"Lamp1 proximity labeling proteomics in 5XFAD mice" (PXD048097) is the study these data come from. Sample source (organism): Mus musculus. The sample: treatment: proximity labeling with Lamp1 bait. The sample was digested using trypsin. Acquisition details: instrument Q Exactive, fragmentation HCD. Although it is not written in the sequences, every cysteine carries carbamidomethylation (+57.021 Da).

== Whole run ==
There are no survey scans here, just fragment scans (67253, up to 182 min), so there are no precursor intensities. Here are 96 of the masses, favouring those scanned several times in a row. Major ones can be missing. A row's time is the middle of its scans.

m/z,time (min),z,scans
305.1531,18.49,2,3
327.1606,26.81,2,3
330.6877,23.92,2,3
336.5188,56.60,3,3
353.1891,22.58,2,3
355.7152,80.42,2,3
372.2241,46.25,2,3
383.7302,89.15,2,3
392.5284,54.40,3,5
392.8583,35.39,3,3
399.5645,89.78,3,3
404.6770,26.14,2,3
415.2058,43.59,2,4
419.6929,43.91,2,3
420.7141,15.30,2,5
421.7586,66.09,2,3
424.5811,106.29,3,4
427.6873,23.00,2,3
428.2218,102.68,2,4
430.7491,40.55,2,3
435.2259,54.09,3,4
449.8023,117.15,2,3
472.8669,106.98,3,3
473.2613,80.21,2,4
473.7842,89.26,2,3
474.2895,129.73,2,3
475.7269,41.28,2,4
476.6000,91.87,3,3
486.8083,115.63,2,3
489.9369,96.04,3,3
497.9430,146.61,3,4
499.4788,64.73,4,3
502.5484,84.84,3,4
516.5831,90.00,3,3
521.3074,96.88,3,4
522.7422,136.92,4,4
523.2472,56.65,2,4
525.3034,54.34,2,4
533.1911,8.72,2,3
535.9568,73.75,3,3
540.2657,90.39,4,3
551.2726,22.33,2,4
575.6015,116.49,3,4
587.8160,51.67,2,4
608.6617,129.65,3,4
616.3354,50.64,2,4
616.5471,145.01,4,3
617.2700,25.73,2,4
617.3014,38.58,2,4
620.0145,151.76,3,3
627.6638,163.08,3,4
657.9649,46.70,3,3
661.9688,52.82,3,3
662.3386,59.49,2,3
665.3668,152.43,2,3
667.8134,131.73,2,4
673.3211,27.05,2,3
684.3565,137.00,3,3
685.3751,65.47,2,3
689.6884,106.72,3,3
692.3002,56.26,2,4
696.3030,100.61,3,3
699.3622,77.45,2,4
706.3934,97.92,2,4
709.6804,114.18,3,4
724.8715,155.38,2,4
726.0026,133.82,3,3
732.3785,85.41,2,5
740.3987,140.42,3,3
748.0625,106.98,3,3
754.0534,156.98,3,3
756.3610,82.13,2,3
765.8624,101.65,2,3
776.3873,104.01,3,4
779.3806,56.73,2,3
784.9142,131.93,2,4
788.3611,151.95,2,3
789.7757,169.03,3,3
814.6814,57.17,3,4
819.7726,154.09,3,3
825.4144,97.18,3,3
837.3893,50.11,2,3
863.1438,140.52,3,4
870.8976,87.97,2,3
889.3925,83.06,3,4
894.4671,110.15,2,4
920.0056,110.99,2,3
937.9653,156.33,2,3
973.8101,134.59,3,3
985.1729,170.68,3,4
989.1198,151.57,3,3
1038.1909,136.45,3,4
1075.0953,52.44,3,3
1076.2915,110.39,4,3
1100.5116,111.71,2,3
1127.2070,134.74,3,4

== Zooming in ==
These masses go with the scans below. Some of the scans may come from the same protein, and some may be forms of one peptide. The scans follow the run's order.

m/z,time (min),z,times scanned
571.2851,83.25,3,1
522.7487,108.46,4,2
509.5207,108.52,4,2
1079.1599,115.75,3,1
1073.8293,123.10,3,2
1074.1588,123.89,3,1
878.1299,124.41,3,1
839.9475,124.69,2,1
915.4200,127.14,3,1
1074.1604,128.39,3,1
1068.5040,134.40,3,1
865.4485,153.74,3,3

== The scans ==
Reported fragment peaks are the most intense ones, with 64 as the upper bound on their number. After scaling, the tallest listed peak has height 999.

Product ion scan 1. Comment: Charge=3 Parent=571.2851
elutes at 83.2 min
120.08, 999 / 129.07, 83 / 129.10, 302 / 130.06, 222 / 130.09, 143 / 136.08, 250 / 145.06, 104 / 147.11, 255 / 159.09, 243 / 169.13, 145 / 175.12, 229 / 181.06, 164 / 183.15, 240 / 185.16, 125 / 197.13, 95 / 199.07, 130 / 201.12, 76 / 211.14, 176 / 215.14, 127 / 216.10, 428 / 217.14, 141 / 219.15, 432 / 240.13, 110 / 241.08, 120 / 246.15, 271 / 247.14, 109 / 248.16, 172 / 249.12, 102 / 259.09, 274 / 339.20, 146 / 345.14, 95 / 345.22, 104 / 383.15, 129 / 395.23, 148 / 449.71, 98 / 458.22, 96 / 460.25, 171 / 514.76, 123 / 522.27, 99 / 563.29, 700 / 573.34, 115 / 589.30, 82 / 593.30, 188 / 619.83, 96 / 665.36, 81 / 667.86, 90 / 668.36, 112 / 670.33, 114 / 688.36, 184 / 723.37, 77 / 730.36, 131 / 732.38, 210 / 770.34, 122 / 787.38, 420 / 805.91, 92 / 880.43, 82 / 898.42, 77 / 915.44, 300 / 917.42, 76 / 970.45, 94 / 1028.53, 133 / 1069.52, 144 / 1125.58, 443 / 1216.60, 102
Explained peaks: 175.12 = y1 +R; 246.15 = y2 +A; 522.27 = y4 +FE; 593.30 = y5 +A; 730.36 = y6 +H; 787.38 = y7 +G; 915.44 = y8 +Q; 458.22 = y8++; 1028.53 = y9 +L; 514.76 = y9++; 1125.58 = y10 +P; 563.29 = y10++; 619.83 = y11++ +I; 216.10 = b2 +SQ; 345.14 = b3 +E; 898.42 = y8-NH3; 449.71 = y8-NH3++; 199.07 = b2-NH3; 183.15 = int(IP-CO); 211.14 = int(IP); 241.08 = int(EE-H2O); 259.09 = int(EE); 339.20 = int(PLQ); 120.08 = imm. F
Match: SQEEIPLQGHAFEAR (high)
From: Methylcrotonoyl-CoA carboxylase subunit alpha, mitochondrial (Mccc1, Q99MR8)

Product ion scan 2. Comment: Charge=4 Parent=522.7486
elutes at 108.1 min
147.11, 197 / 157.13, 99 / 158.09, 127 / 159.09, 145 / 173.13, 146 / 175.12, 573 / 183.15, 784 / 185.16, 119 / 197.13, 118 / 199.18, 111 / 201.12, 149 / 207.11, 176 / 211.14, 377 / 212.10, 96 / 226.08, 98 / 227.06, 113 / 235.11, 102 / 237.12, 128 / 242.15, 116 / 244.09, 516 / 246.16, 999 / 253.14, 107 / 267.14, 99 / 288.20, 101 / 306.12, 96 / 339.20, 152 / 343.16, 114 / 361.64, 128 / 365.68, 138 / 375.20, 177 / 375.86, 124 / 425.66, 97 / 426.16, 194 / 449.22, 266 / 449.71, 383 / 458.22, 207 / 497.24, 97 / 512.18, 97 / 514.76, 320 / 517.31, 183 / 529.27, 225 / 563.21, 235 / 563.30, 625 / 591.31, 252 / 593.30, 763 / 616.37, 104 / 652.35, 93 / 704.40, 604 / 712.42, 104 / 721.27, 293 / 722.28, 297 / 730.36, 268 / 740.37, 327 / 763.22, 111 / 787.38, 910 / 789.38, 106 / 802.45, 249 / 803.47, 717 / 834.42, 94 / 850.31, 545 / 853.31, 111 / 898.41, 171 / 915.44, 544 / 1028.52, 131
Against scan 1, the neutral mass is about 376.13 Da heavier. Recurring here: that scan's y5, y6, y7, y8, y8++, y9, y9++ and y10++. Shifted by that mass: scan 1's b3 to 721.27 (b6 here).
Explained peaks: 175.12 = y1 +R; 246.16 = y2 +A; 375.20 = y3 +E; 593.30 = y5 +AF; 730.36 = y6 +H; 365.68 = y6++; 787.38 = y7 +G; 915.44 = y8 +Q; 458.22 = y8++; 1028.52 = y9 +L; 514.76 = y9++; 563.30 = y10++ +P; 375.86 = y10+++; 211.14 = b2 +IP; 721.27 = b6; 850.31 = b7 +E; 158.09 = y1-NH3; 898.41 = y8-NH3; 449.22 = y8-H2O++; 449.71 = y8-NH3++; 183.15 = a2; 173.13 = int(LS-CO); 201.12 = int(LS); 242.15 = int(LQ); 339.20 = int(PLQ)
Match: IPLSQEEIPLQGHAFEAR and an iron(III) ion in place of three protons (+52.911 Da), position not fixed by the fragments (fairly high)
From: Methylcrotonoyl-CoA carboxylase subunit alpha, mitochondrial (Mccc1, Q99MR8)

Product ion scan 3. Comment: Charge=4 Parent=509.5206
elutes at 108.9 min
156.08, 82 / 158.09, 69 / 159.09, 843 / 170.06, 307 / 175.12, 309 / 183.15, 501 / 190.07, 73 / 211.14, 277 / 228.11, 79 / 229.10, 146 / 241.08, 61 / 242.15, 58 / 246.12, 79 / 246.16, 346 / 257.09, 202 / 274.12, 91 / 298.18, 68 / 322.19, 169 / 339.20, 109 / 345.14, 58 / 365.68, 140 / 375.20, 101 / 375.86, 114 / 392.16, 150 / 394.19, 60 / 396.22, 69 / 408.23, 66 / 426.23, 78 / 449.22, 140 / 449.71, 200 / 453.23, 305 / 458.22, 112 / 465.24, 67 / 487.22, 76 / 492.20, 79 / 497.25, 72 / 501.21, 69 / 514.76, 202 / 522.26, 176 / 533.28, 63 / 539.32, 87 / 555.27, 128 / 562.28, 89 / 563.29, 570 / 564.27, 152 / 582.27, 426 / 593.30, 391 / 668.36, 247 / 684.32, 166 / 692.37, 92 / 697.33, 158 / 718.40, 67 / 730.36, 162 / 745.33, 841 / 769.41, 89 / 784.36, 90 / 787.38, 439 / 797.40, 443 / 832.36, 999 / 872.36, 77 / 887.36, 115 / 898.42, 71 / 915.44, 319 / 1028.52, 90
Compared with scan 2, this peptide measures about 52.91 Da lighter. Shared peaks include scan 2's y6++, y7, y8, y8++, y9, y9++, y10++ and y10+++. Moved by the same mass: that scan's b6 to 668.36, b7 to 797.40.
Explained peaks: 175.12 = y1 +R; 246.16 = y2 +A; 375.20 = y3 +E; 522.26 = y4 +F; 593.30 = y5 +A; 730.36 = y6 +H; 365.68 = y6++; 787.38 = y7 +G; 394.19 = y7++; 915.44 = y8 +Q; 458.22 = y8++; 1028.52 = y9 +L; 514.76 = y9++; 563.29 = y10++ +P; 375.86 = y10+++; 211.14 = b2 +IP; 539.32 = b5 +LSQ; 668.36 = b6 +E; 797.40 = b7 +E; 158.09 = y1-NH3; 898.42 = y8-NH3; 449.22 = y8-H2O++; 449.71 = y8-NH3++; 183.15 = a2; 769.41 = a7; 242.15 = int(LQ); 298.18 = int(PLS); 339.20 = int(PLQ); 345.14 = int(SQE); 396.22 = int(PLQG); 426.23 = int(PLSQ); 533.28 = int(PLQGH); 555.27 = int(PLSQE); 684.32 = int(PLSQEE)
Match: IPLSQEEIPLQGHAFEAR (high)
From: Methylcrotonoyl-CoA carboxylase subunit alpha, mitochondrial (Mccc1, Q99MR8)
Probably co-isolated: WSYEMFR, charge 2, m/z 509.73; its peaks: 274.12 = b2; 322.19 = y2; 453.23 = y3; 582.27 = y4; 745.33 = y5; 832.36 = y6

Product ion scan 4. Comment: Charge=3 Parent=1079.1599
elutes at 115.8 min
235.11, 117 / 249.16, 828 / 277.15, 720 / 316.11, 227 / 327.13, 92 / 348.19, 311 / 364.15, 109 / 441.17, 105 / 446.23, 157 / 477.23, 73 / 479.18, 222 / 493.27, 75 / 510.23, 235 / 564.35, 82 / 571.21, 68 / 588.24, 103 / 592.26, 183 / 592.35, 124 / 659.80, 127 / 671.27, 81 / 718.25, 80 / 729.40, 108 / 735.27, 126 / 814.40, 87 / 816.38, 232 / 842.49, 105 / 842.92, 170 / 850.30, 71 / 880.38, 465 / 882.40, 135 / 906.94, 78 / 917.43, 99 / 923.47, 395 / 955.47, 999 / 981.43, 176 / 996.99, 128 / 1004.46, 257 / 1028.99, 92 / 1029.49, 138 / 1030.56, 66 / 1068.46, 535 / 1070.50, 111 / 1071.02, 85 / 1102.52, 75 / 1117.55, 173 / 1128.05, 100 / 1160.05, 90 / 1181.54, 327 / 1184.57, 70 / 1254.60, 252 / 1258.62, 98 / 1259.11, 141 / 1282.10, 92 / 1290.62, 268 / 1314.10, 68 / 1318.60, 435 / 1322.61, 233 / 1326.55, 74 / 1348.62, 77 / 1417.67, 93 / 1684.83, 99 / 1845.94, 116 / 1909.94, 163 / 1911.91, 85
Explained peaks: 510.23 = y4; 880.38 = y8; 981.43 = y9 +T; 1068.46 = y10 +S; 1181.54 = y11 +L; 1318.60 = y12 +H; 659.80 = y12++; 1417.67 = y13 +V; 814.40 = y15++ +PL; 1684.83 = y16 +G; 842.92 = y16++; 906.94 = y18++ +GA; 1909.94 = y19 +P; 955.47 = y19++; 1028.99 = y20++ +M[Oxidation]; 1102.52 = y21++ +F; 1322.61 = y25++; 277.15 = b2 +IY; 348.19 = b3 +A; 477.23 = b4 +E; 592.26 = b5 +D; 446.23 = y4-CH4SO; 816.38 = y8-CH4SO; 917.43 = y9-CH4SO; 1004.46 = y10-CH4SO; 1117.55 = y11-CH4SO; 1254.60 = y12-CH4SO; 1845.94 = y19-CH4SO; 923.47 = y19-CH4SO++; 996.99 = y20-CH4SO++; 1314.10 = y25-NH3++; 249.16 = a2; 235.11 = int(YA); 316.11 = int(AED); 327.13 = int(PDN); 364.15 = int(YAE); 441.17 = int(PDNN); 479.18 = int(YAED); 493.27 = int(PGAGPL); 588.24 = int(PDNNF); 735.27 = int(PDNNFM[Oxidation]); 1029.49 = y20++ M+1
Match: IYAEDPDNNFM[Oxidation]PGAGPLVHLSTPSADM[Oxidation]STR (high)
From: Methylcrotonoyl-CoA carboxylase subunit alpha, mitochondrial (Mccc1, Q99MR8)

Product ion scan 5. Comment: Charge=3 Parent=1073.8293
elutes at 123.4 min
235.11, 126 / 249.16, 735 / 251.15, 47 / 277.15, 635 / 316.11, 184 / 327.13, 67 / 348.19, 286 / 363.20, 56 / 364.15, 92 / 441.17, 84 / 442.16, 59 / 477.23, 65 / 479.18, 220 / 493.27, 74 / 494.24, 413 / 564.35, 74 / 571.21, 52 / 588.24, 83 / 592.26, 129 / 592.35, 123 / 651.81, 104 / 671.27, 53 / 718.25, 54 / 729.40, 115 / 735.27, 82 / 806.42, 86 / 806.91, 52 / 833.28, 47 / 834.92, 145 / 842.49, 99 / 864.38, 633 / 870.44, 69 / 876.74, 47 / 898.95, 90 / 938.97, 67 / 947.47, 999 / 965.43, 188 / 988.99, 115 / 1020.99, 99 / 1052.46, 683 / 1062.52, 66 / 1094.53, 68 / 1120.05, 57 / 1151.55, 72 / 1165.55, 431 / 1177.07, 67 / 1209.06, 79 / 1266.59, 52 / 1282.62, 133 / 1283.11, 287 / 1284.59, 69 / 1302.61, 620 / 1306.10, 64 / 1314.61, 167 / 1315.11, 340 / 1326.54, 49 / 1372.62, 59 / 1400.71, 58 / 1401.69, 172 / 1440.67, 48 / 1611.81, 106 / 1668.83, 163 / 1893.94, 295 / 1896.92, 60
Compared with scan 4, the neutral mass is about 15.99 Da lighter. Shared peaks include that scan's b2, b3, b4 and b5. Moved by the same mass: scan 4's y4 to 494.24, y8 to 864.38, y9 to 965.43, y10 to 1052.46, y11 to 1165.55.
Explained peaks: 363.20 = y3 +STR; 494.24 = y4 +M; 864.38 = y8; 965.43 = y9 +T; 1052.46 = y10 +S; 1165.55 = y11 +L; 1302.61 = y12 +H; 651.81 = y12++; 1401.69 = y13 +V; 1611.81 = y15 +PL; 806.42 = y15++; 1668.83 = y16 +G; 834.92 = y16++; 870.44 = y17++ +A; 898.95 = y18++ +G; 1893.94 = y19 +P; 947.47 = y19++; 1020.99 = y20++ +M[Oxidation]; 1094.53 = y21++ +F; 1151.55 = y22++ +N; 1314.61 = y25++ +PDN; 277.15 = b2 +IY; 348.19 = b3 +A; 477.23 = b4 +E; 592.26 = b5 +D; 1306.10 = b25++; 1284.59 = y12-H2O; 938.97 = y19-NH3++; 988.99 = y20-CH4SO++; 1062.52 = y21-CH4SO++; 249.16 = a2; 235.11 = int(YA); 251.15 = int(HL); 316.11 = int(AED); 327.13 = int(PDN); 364.15 = int(YAE); 441.17 = int(PDNN); 442.16 = int(DPDN); 479.18 = int(YAED); 493.27 = int(PGAGPL); 588.24 = int(PDNNF); 735.27 = int(PDNNFM[Oxidation]); 1315.11 = y25++ M+1
Match: IYAEDPDNNFM[Oxidation]PGAGPLVHLSTPSADMSTR (high)
From: Methylcrotonoyl-CoA carboxylase subunit alpha, mitochondrial (Mccc1, Q99MR8)

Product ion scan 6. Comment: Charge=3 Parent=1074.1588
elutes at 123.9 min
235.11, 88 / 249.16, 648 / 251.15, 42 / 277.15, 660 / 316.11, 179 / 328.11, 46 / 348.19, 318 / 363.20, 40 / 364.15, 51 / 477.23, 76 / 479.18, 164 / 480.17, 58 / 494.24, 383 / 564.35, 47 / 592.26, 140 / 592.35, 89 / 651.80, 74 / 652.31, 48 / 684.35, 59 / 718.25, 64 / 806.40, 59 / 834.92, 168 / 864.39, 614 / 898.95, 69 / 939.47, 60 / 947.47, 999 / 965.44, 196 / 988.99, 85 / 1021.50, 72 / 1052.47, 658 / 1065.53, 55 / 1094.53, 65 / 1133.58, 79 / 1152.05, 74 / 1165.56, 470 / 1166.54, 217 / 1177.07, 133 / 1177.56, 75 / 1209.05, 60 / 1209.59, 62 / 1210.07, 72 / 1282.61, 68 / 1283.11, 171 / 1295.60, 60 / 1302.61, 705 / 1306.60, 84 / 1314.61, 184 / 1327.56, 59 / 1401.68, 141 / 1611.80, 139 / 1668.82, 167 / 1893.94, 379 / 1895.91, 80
Explained peaks: 363.20 = y3 +STR; 494.24 = y4 +M; 864.39 = y8; 965.44 = y9 +T; 1052.47 = y10 +S; 1165.56 = y11 +L; 1302.61 = y12 +H; 651.80 = y12++; 1401.68 = y13 +V; 1611.80 = y15 +PL; 806.40 = y15++; 1668.82 = y16 +G; 834.92 = y16++; 898.95 = y18++ +GA; 1893.94 = y19 +P; 947.47 = y19++; 1094.53 = y21++ +FM[Oxidation]; 1314.61 = y25++; 277.15 = b2 +IY; 348.19 = b3 +A; 477.23 = b4 +E; 592.26 = b5 +D; 1282.61 = y25-CH4SO++; 249.16 = a2; 235.11 = int(YA); 251.15 = int(HL); 316.11 = int(AED); 328.11 = int(DPD); 364.15 = int(YAE); 479.18 = int(YAED); 1283.11 = y25-CH4SO++ M+1
Match: IYAEDPDNNFM[Oxidation]PGAGPLVHLSTPSADMSTR picked at isotope +1 (low); IYAEDPDNN[Deamidated]FM[Oxidation]PGAGPLVHLSTPSADMSTR (very low); IYAEDPDN[Deamidated]NFM[Oxidation]PGAGPLVHLSTPSADMSTR (very low)
From: Methylcrotonoyl-CoA carboxylase subunit alpha, mitochondrial (Mccc1, Q99MR8)

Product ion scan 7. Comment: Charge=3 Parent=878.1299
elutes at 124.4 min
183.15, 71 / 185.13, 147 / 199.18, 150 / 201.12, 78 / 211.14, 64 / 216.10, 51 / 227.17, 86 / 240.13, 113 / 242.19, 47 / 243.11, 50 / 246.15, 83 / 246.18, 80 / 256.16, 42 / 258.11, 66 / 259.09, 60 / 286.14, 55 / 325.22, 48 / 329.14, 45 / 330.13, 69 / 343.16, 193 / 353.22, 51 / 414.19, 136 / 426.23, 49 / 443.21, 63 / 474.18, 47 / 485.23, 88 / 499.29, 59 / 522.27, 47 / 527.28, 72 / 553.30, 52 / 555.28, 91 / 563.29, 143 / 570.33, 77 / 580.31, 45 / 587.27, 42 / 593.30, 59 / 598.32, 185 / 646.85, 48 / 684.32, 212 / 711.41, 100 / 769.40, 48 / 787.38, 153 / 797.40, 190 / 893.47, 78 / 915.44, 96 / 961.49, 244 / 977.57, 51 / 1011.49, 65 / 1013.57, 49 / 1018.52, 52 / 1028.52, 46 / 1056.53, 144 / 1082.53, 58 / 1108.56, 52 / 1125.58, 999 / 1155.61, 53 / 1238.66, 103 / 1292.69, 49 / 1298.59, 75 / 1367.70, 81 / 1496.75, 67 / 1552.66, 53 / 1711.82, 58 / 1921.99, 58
Relative to scan 3, the neutral mass is about 597.31 Da heavier. Shared peaks include scan 3's y2, y4, y5, y7, y8, y9 and y10++.
Explained peaks: 246.15 = y2 +AR; 522.27 = y4 +FE; 593.30 = y5 +A; 787.38 = y7 +GH; 915.44 = y8 +Q; 1028.52 = y9 +L; 1125.58 = y10 +P; 563.29 = y10++; 1238.66 = y11 +I; 1367.70 = y12 +E; 1496.75 = y13 +E; 1711.82 = y15 +SQ; 1921.99 = y17 +PL; 961.49 = y17++; 185.13 = b2 +IA; 256.16 = b3 +A; 598.32 = b6 +GEK[Formyl]; 711.41 = b7 +I; 1011.49 = y9-NH3; 1108.56 = y10-NH3; 580.31 = b6-H2O; 570.33 = a6; 183.15 = int(IP-CO); 201.12 = int(LS); 211.14 = int(IP); 216.10 = int(SQ); 258.11 = int(QE); 259.09 = int(EE); 286.14 = int(EK[Formyl]); 329.14 = int(AAGE); 343.16 = int(GEK[Formyl]); 414.19 = int(AGEK[Formyl]); 426.23 = int(PLSQ); 474.18 = int(SQEE); 555.28 = int(PLSQE); 684.32 = int(PLSQEE)
Match: IAAGEK[Formyl]IPLSQEEIPLQGHAFEAR (fairly high)
From: Methylcrotonoyl-CoA carboxylase subunit alpha, mitochondrial (Mccc1, Q99MR8)

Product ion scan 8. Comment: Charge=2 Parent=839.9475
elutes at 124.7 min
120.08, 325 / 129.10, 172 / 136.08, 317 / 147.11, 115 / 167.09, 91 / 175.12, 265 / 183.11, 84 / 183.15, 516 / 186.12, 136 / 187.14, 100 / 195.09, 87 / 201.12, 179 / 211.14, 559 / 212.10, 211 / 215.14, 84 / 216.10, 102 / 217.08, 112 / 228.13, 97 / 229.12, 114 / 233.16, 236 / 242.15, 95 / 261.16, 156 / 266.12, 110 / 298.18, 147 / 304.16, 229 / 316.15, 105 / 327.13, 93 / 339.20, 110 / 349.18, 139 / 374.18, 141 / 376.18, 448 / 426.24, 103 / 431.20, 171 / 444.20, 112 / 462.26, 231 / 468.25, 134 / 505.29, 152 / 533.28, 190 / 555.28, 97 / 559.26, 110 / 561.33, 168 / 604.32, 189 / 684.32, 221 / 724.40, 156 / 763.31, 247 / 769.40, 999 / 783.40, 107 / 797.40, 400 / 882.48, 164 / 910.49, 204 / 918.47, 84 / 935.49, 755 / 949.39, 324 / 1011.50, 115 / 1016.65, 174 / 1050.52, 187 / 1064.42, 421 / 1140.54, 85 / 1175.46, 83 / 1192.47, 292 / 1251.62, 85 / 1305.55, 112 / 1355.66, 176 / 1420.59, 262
Compared with scan 3, the neutral mass is about 356.17 Da lighter. Recurring here: scan 3's b2 and b7. Moved by the same mass: scan 3's y6 to 374.18 (y3 here), y7 to 431.20 (y4 here), y8 to 559.26 (y5 here).
Explained peaks: 374.18 = y3 +HAF; 431.20 = y4 +G; 559.26 = y5 +Q; 769.40 = y7 +PL; 882.48 = y8 +I; 1355.66 = y12; 783.40 = y14++ +PL; 211.14 = b2 +IP; 797.40 = b7; 910.49 = b8 +I; 183.15 = a2; 266.12 = int(GHA); 298.18 = int(PLS); 339.20 = int(PLQ); 426.24 = int(PLSQ); 533.28 = int(PLQGH); 555.28 = int(PLSQE); 604.32 = int(PLQGHA); 684.32 = int(PLSQEE); 120.08 = imm. F
Match: IPLSQEEIPLQGHAF (high)
From: Methylcrotonoyl-CoA carboxylase subunit alpha, mitochondrial (Mccc1, Q99MR8)

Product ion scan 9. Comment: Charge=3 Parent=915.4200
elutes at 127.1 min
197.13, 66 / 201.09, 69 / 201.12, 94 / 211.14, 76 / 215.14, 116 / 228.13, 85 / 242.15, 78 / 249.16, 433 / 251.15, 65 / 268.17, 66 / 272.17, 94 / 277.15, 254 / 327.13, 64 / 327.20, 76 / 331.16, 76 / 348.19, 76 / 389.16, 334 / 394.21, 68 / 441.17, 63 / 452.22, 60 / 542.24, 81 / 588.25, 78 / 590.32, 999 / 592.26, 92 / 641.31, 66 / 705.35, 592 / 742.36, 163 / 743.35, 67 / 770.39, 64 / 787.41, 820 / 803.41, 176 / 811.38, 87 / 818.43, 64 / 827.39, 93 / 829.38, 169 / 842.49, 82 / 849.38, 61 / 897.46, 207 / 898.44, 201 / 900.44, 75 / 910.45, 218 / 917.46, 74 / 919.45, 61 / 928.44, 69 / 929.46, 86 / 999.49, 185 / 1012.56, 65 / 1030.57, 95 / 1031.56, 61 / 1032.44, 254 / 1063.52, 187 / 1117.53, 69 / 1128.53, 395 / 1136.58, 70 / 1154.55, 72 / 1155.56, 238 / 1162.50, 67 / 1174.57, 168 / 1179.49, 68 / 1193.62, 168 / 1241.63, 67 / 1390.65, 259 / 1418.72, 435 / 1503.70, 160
Against scan 5, this peptide measures about 475.23 Da lighter. Recurring here: that scan's b2, b3 and b5. Moved by the same mass: that scan's y8 to 389.16 (y4 here), y12 to 827.39 (y8 here), y15 to 1136.58 (y11 here), y16 to 1193.62 (y12 here), y19 to 1418.72 (y15 here).
Explained peaks: 389.16 = y4; 827.39 = y8; 1136.58 = y11 +PLV; 1193.62 = y12 +G; 1418.72 = y15 +PGA; 277.15 = b2 +IY; 348.19 = b3 +A; 592.26 = b5 +ED; 1032.44 = b9; 1179.49 = b10 +F; 249.16 = a2; 268.17 = int(GPL); 327.13 = int(PDN); 441.17 = int(PDNN)
Match: IYAEDPDNNFM[Oxidation]PGAGPLVHLSTPSAD (fairly high)
From: Methylcrotonoyl-CoA carboxylase subunit alpha, mitochondrial (Mccc1, Q99MR8)

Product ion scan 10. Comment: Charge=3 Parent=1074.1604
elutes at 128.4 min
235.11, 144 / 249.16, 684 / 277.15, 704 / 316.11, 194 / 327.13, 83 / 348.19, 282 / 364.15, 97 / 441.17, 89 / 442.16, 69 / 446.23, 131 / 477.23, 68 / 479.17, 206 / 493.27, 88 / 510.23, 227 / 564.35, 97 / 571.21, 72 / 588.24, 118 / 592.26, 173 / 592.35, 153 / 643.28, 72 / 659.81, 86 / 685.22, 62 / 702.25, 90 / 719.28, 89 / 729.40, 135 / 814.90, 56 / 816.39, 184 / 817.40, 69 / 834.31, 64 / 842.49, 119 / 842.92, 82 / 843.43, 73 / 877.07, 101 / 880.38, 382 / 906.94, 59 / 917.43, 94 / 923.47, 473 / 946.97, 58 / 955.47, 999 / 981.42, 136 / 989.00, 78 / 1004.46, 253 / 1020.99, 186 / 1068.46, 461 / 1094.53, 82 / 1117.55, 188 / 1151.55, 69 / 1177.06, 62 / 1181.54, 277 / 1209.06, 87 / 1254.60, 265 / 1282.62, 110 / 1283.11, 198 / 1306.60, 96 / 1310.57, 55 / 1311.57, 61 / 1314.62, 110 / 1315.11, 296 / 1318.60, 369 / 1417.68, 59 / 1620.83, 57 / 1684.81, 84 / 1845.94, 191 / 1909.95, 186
Compared with scan 5, this peptide measures about 0.99 Da heavier. The peaks in common include that scan's b2, b3, b4, b5, y20++, y21++ and y22++. Moved by the same mass, divided by the ion's charge: that scan's y25++ to 1315.11.
Explained peaks: 510.23 = y4; 880.38 = y8; 981.42 = y9 +T; 1068.46 = y10 +S; 1181.54 = y11 +L; 1318.60 = y12 +H; 659.81 = y12++; 1417.68 = y13 +V; 1684.81 = y16 +GPL; 842.92 = y16++; 906.94 = y18++ +GA; 1909.95 = y19 +P; 955.47 = y19++; 1020.99 = y20++ +M; 1094.53 = y21++ +F; 1151.55 = y22++ +N; 1209.06 = y23++ +N[Deamidated]; 1315.11 = y25++ +PD; 277.15 = b2 +IY; 348.19 = b3 +A; 477.23 = b4 +E; 592.26 = b5 +D; 446.23 = y4-CH4SO; 816.39 = y8-CH4SO; 917.43 = y9-CH4SO; 1004.46 = y10-CH4SO; 1117.55 = y11-CH4SO; 1254.60 = y12-CH4SO; 1620.83 = y16-CH4SO; 1845.94 = y19-CH4SO; 923.47 = y19-CH4SO++; 946.97 = y19-NH3++; 989.00 = y20-CH4SO++; 1177.06 = y23-CH4SO++; 1283.11 = y25-CH4SO++; 1306.60 = y25-NH3++; 249.16 = a2; 235.11 = int(YA); 316.11 = int(AED); 364.15 = int(YAE); 442.16 = int(PDN[Deamidated]N); 479.17 = int(YAED); 493.27 = int(PGAGPL)
Match: IYAEDPDN[Deamidated]NFMPGAGPLVHLSTPSADM[Oxidation]STR (medium); IYAEDPDNNFMPGAGPLVHLSTPSADM[Oxidation]STR picked at isotope +1 (very low); IYAEDPDNN[Deamidated]FMPGAGPLVHLSTPSADM[Oxidation]STR (very low)
From: Methylcrotonoyl-CoA carboxylase subunit alpha, mitochondrial (Mccc1, Q99MR8)

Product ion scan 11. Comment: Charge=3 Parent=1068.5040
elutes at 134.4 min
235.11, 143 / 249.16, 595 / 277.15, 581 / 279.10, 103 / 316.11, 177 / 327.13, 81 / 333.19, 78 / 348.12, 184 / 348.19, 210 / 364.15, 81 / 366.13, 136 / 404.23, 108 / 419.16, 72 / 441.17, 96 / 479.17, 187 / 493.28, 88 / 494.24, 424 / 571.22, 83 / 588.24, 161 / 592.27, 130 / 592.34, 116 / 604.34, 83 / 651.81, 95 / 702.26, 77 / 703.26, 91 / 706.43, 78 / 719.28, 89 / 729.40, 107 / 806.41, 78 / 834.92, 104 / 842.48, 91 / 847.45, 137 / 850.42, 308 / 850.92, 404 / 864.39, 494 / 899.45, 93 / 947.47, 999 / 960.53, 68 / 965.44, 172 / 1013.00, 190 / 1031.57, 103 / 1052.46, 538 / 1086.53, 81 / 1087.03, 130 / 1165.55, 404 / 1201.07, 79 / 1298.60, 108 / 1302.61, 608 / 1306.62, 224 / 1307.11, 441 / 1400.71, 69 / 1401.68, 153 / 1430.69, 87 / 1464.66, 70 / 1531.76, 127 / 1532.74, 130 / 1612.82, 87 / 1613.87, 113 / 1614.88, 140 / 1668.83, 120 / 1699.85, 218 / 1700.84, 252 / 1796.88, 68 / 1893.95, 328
Compared with scan 5, the neutral mass is about 15.98 Da lighter. The peaks in common include that scan's y12, y12++, y13, y15++, y16, y16++, y19 and y19++. Shifted by that mass, divided by the ion's charge: scan 5's y20++ to 1013.00, y21++ to 1086.53.
Explained peaks: 494.24 = y4; 864.39 = y8; 965.44 = y9 +T; 1052.46 = y10 +S; 1165.55 = y11 +L; 1302.61 = y12 +H; 651.81 = y12++; 1401.68 = y13 +V; 806.41 = y15++ +PL; 1668.83 = y16 +G; 834.92 = y16++; 1796.88 = y18 +GA; 1893.95 = y19 +P; 947.47 = y19++; 1013.00 = y20++ +M; 1086.53 = y21++ +F; 277.15 = b2 +IY; 348.19 = b3 +A; 592.27 = b5 +ED; 1464.66 = b28++; 249.16 = a2; 235.11 = int(YA); 316.11 = int(AED); 327.13 = int(PDN); 364.15 = int(YAE); 441.17 = int(PDNN); 479.17 = int(YAED); 493.28 = int(PGAGPL); 588.24 = int(PDNNF); 719.28 = int(PDNNFM); 1087.03 = y21++ M+1
Match: IYAEDPDNNFMPGAGPLVHLSTPSADMSTR (fairly high)
From: Methylcrotonoyl-CoA carboxylase subunit alpha, mitochondrial (Mccc1, Q99MR8)

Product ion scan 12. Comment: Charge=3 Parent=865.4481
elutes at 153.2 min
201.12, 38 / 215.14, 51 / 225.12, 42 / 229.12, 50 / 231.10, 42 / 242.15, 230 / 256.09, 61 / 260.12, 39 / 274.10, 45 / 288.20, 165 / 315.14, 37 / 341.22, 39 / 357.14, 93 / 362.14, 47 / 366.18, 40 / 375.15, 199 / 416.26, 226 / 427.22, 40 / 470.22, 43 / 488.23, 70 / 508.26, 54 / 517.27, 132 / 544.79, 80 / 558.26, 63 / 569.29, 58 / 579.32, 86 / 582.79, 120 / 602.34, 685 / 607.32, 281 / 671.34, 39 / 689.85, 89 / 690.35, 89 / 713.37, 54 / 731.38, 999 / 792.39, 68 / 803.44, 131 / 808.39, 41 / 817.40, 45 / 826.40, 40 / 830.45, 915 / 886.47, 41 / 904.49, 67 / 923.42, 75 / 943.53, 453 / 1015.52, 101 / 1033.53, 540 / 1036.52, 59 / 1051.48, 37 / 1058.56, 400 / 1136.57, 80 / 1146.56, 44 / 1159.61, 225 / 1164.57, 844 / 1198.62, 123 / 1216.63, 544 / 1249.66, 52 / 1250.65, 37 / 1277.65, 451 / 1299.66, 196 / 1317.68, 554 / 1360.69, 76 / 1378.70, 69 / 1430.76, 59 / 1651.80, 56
Explained peaks: 288.20 = y2 +LR; 416.26 = y3 +Q; 602.34 = y4 +W; 731.38 = y5 +E; 830.45 = y6 +V; 943.53 = y7 +L; 1058.56 = y8 +D; 1159.61 = y9 +T; 1216.63 = y10 +G; 1317.68 = y11 +T; 1430.76 = y12 +I; 242.15 = b2 +LQ; 341.22 = b3 +V; 607.32 = b5 +EH; 803.44 = b7 +PV; 904.49 = b8 +T; 1033.53 = b9 +E; 517.27 = b9++; 1164.57 = b10 +M; 582.79 = b10++; 1277.65 = b11 +I; 1378.70 = b12 +T; 689.85 = b12++; 1651.80 = b15 +GTD; 826.40 = b15++; 713.37 = y5-H2O; 1198.62 = y10-H2O; 1299.66 = y11-H2O; 225.12 = b2-NH3; 886.47 = b8-H2O; 1015.52 = b9-H2O; 508.26 = b9-H2O++; 1146.56 = b10-H2O; 1360.69 = b12-H2O; 817.40 = b15-H2O++; 579.32 = a5; 1136.57 = a10; 1249.66 = a11; 201.12 = int(VT); 215.14 = int(IT); 229.12 = int(VE); 231.10 = int(TE); 256.09 = int(GTD-H2O); 260.12 = int(TGT); 274.10 = int(GTD); 315.14 = int(WQ); 362.14 = int(TEM); 366.18 = int(VEH); 375.15 = int(TGTD); 558.26 = int(PVTEM); 671.34 = int(PVTEMI); 690.35 = b12++ M+1
Match: LQVEHPVTEMITGTDLVEWQLR (high)
From: Methylcrotonoyl-CoA carboxylase subunit alpha, mitochondrial (Mccc1, Q99MR8)

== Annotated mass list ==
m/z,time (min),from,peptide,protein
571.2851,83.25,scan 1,SQEEIPLQGHAFEAR,Mccc1
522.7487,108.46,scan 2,"IPLSQEEIPLQGHAFEAR plus an iron(III) ion in place of three protons (+52.911 Da), site not determined",Mccc1
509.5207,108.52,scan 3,IPLSQEEIPLQGHAFEAR,Mccc1
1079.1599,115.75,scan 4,IYAEDPDNNFM[Oxidation]PGAGPLVHLSTPSADM[Oxidation]STR,Mccc1
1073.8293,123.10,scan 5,IYAEDPDNNFM[Oxidation]PGAGPLVHLSTPSADMSTR,Mccc1
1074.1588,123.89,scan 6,IYAEDPDNNFM[Oxidation]PGAGPLVHLSTPSADMSTR picked at isotope +1 (modification uncertain),Mccc1
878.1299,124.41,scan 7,IAAGEK[Formyl]IPLSQEEIPLQGHAFEAR,Mccc1
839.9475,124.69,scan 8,IPLSQEEIPLQGHAF,Mccc1
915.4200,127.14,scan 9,IYAEDPDNNFM[Oxidation]PGAGPLVHLSTPSAD,Mccc1
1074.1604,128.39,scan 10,IYAEDPDN[Deamidated]NFMPGAGPLVHLSTPSADM[Oxidation]STR (modification uncertain),Mccc1
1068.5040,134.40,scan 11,IYAEDPDNNFMPGAGPLVHLSTPSADMSTR,Mccc1
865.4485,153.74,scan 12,LQVEHPVTEMITGTDLVEWQLR,Mccc1

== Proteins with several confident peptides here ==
- Scans 1, 2, 3, 4, 5, 6, 7, 8, 9, 10, 11 and 12: 7 peptides of Methylcrotonoyl-CoA carboxylase subunit alpha, mitochondrial (Mccc1, Q99MR8). These scans cover residues 336-411 of its 717 residues.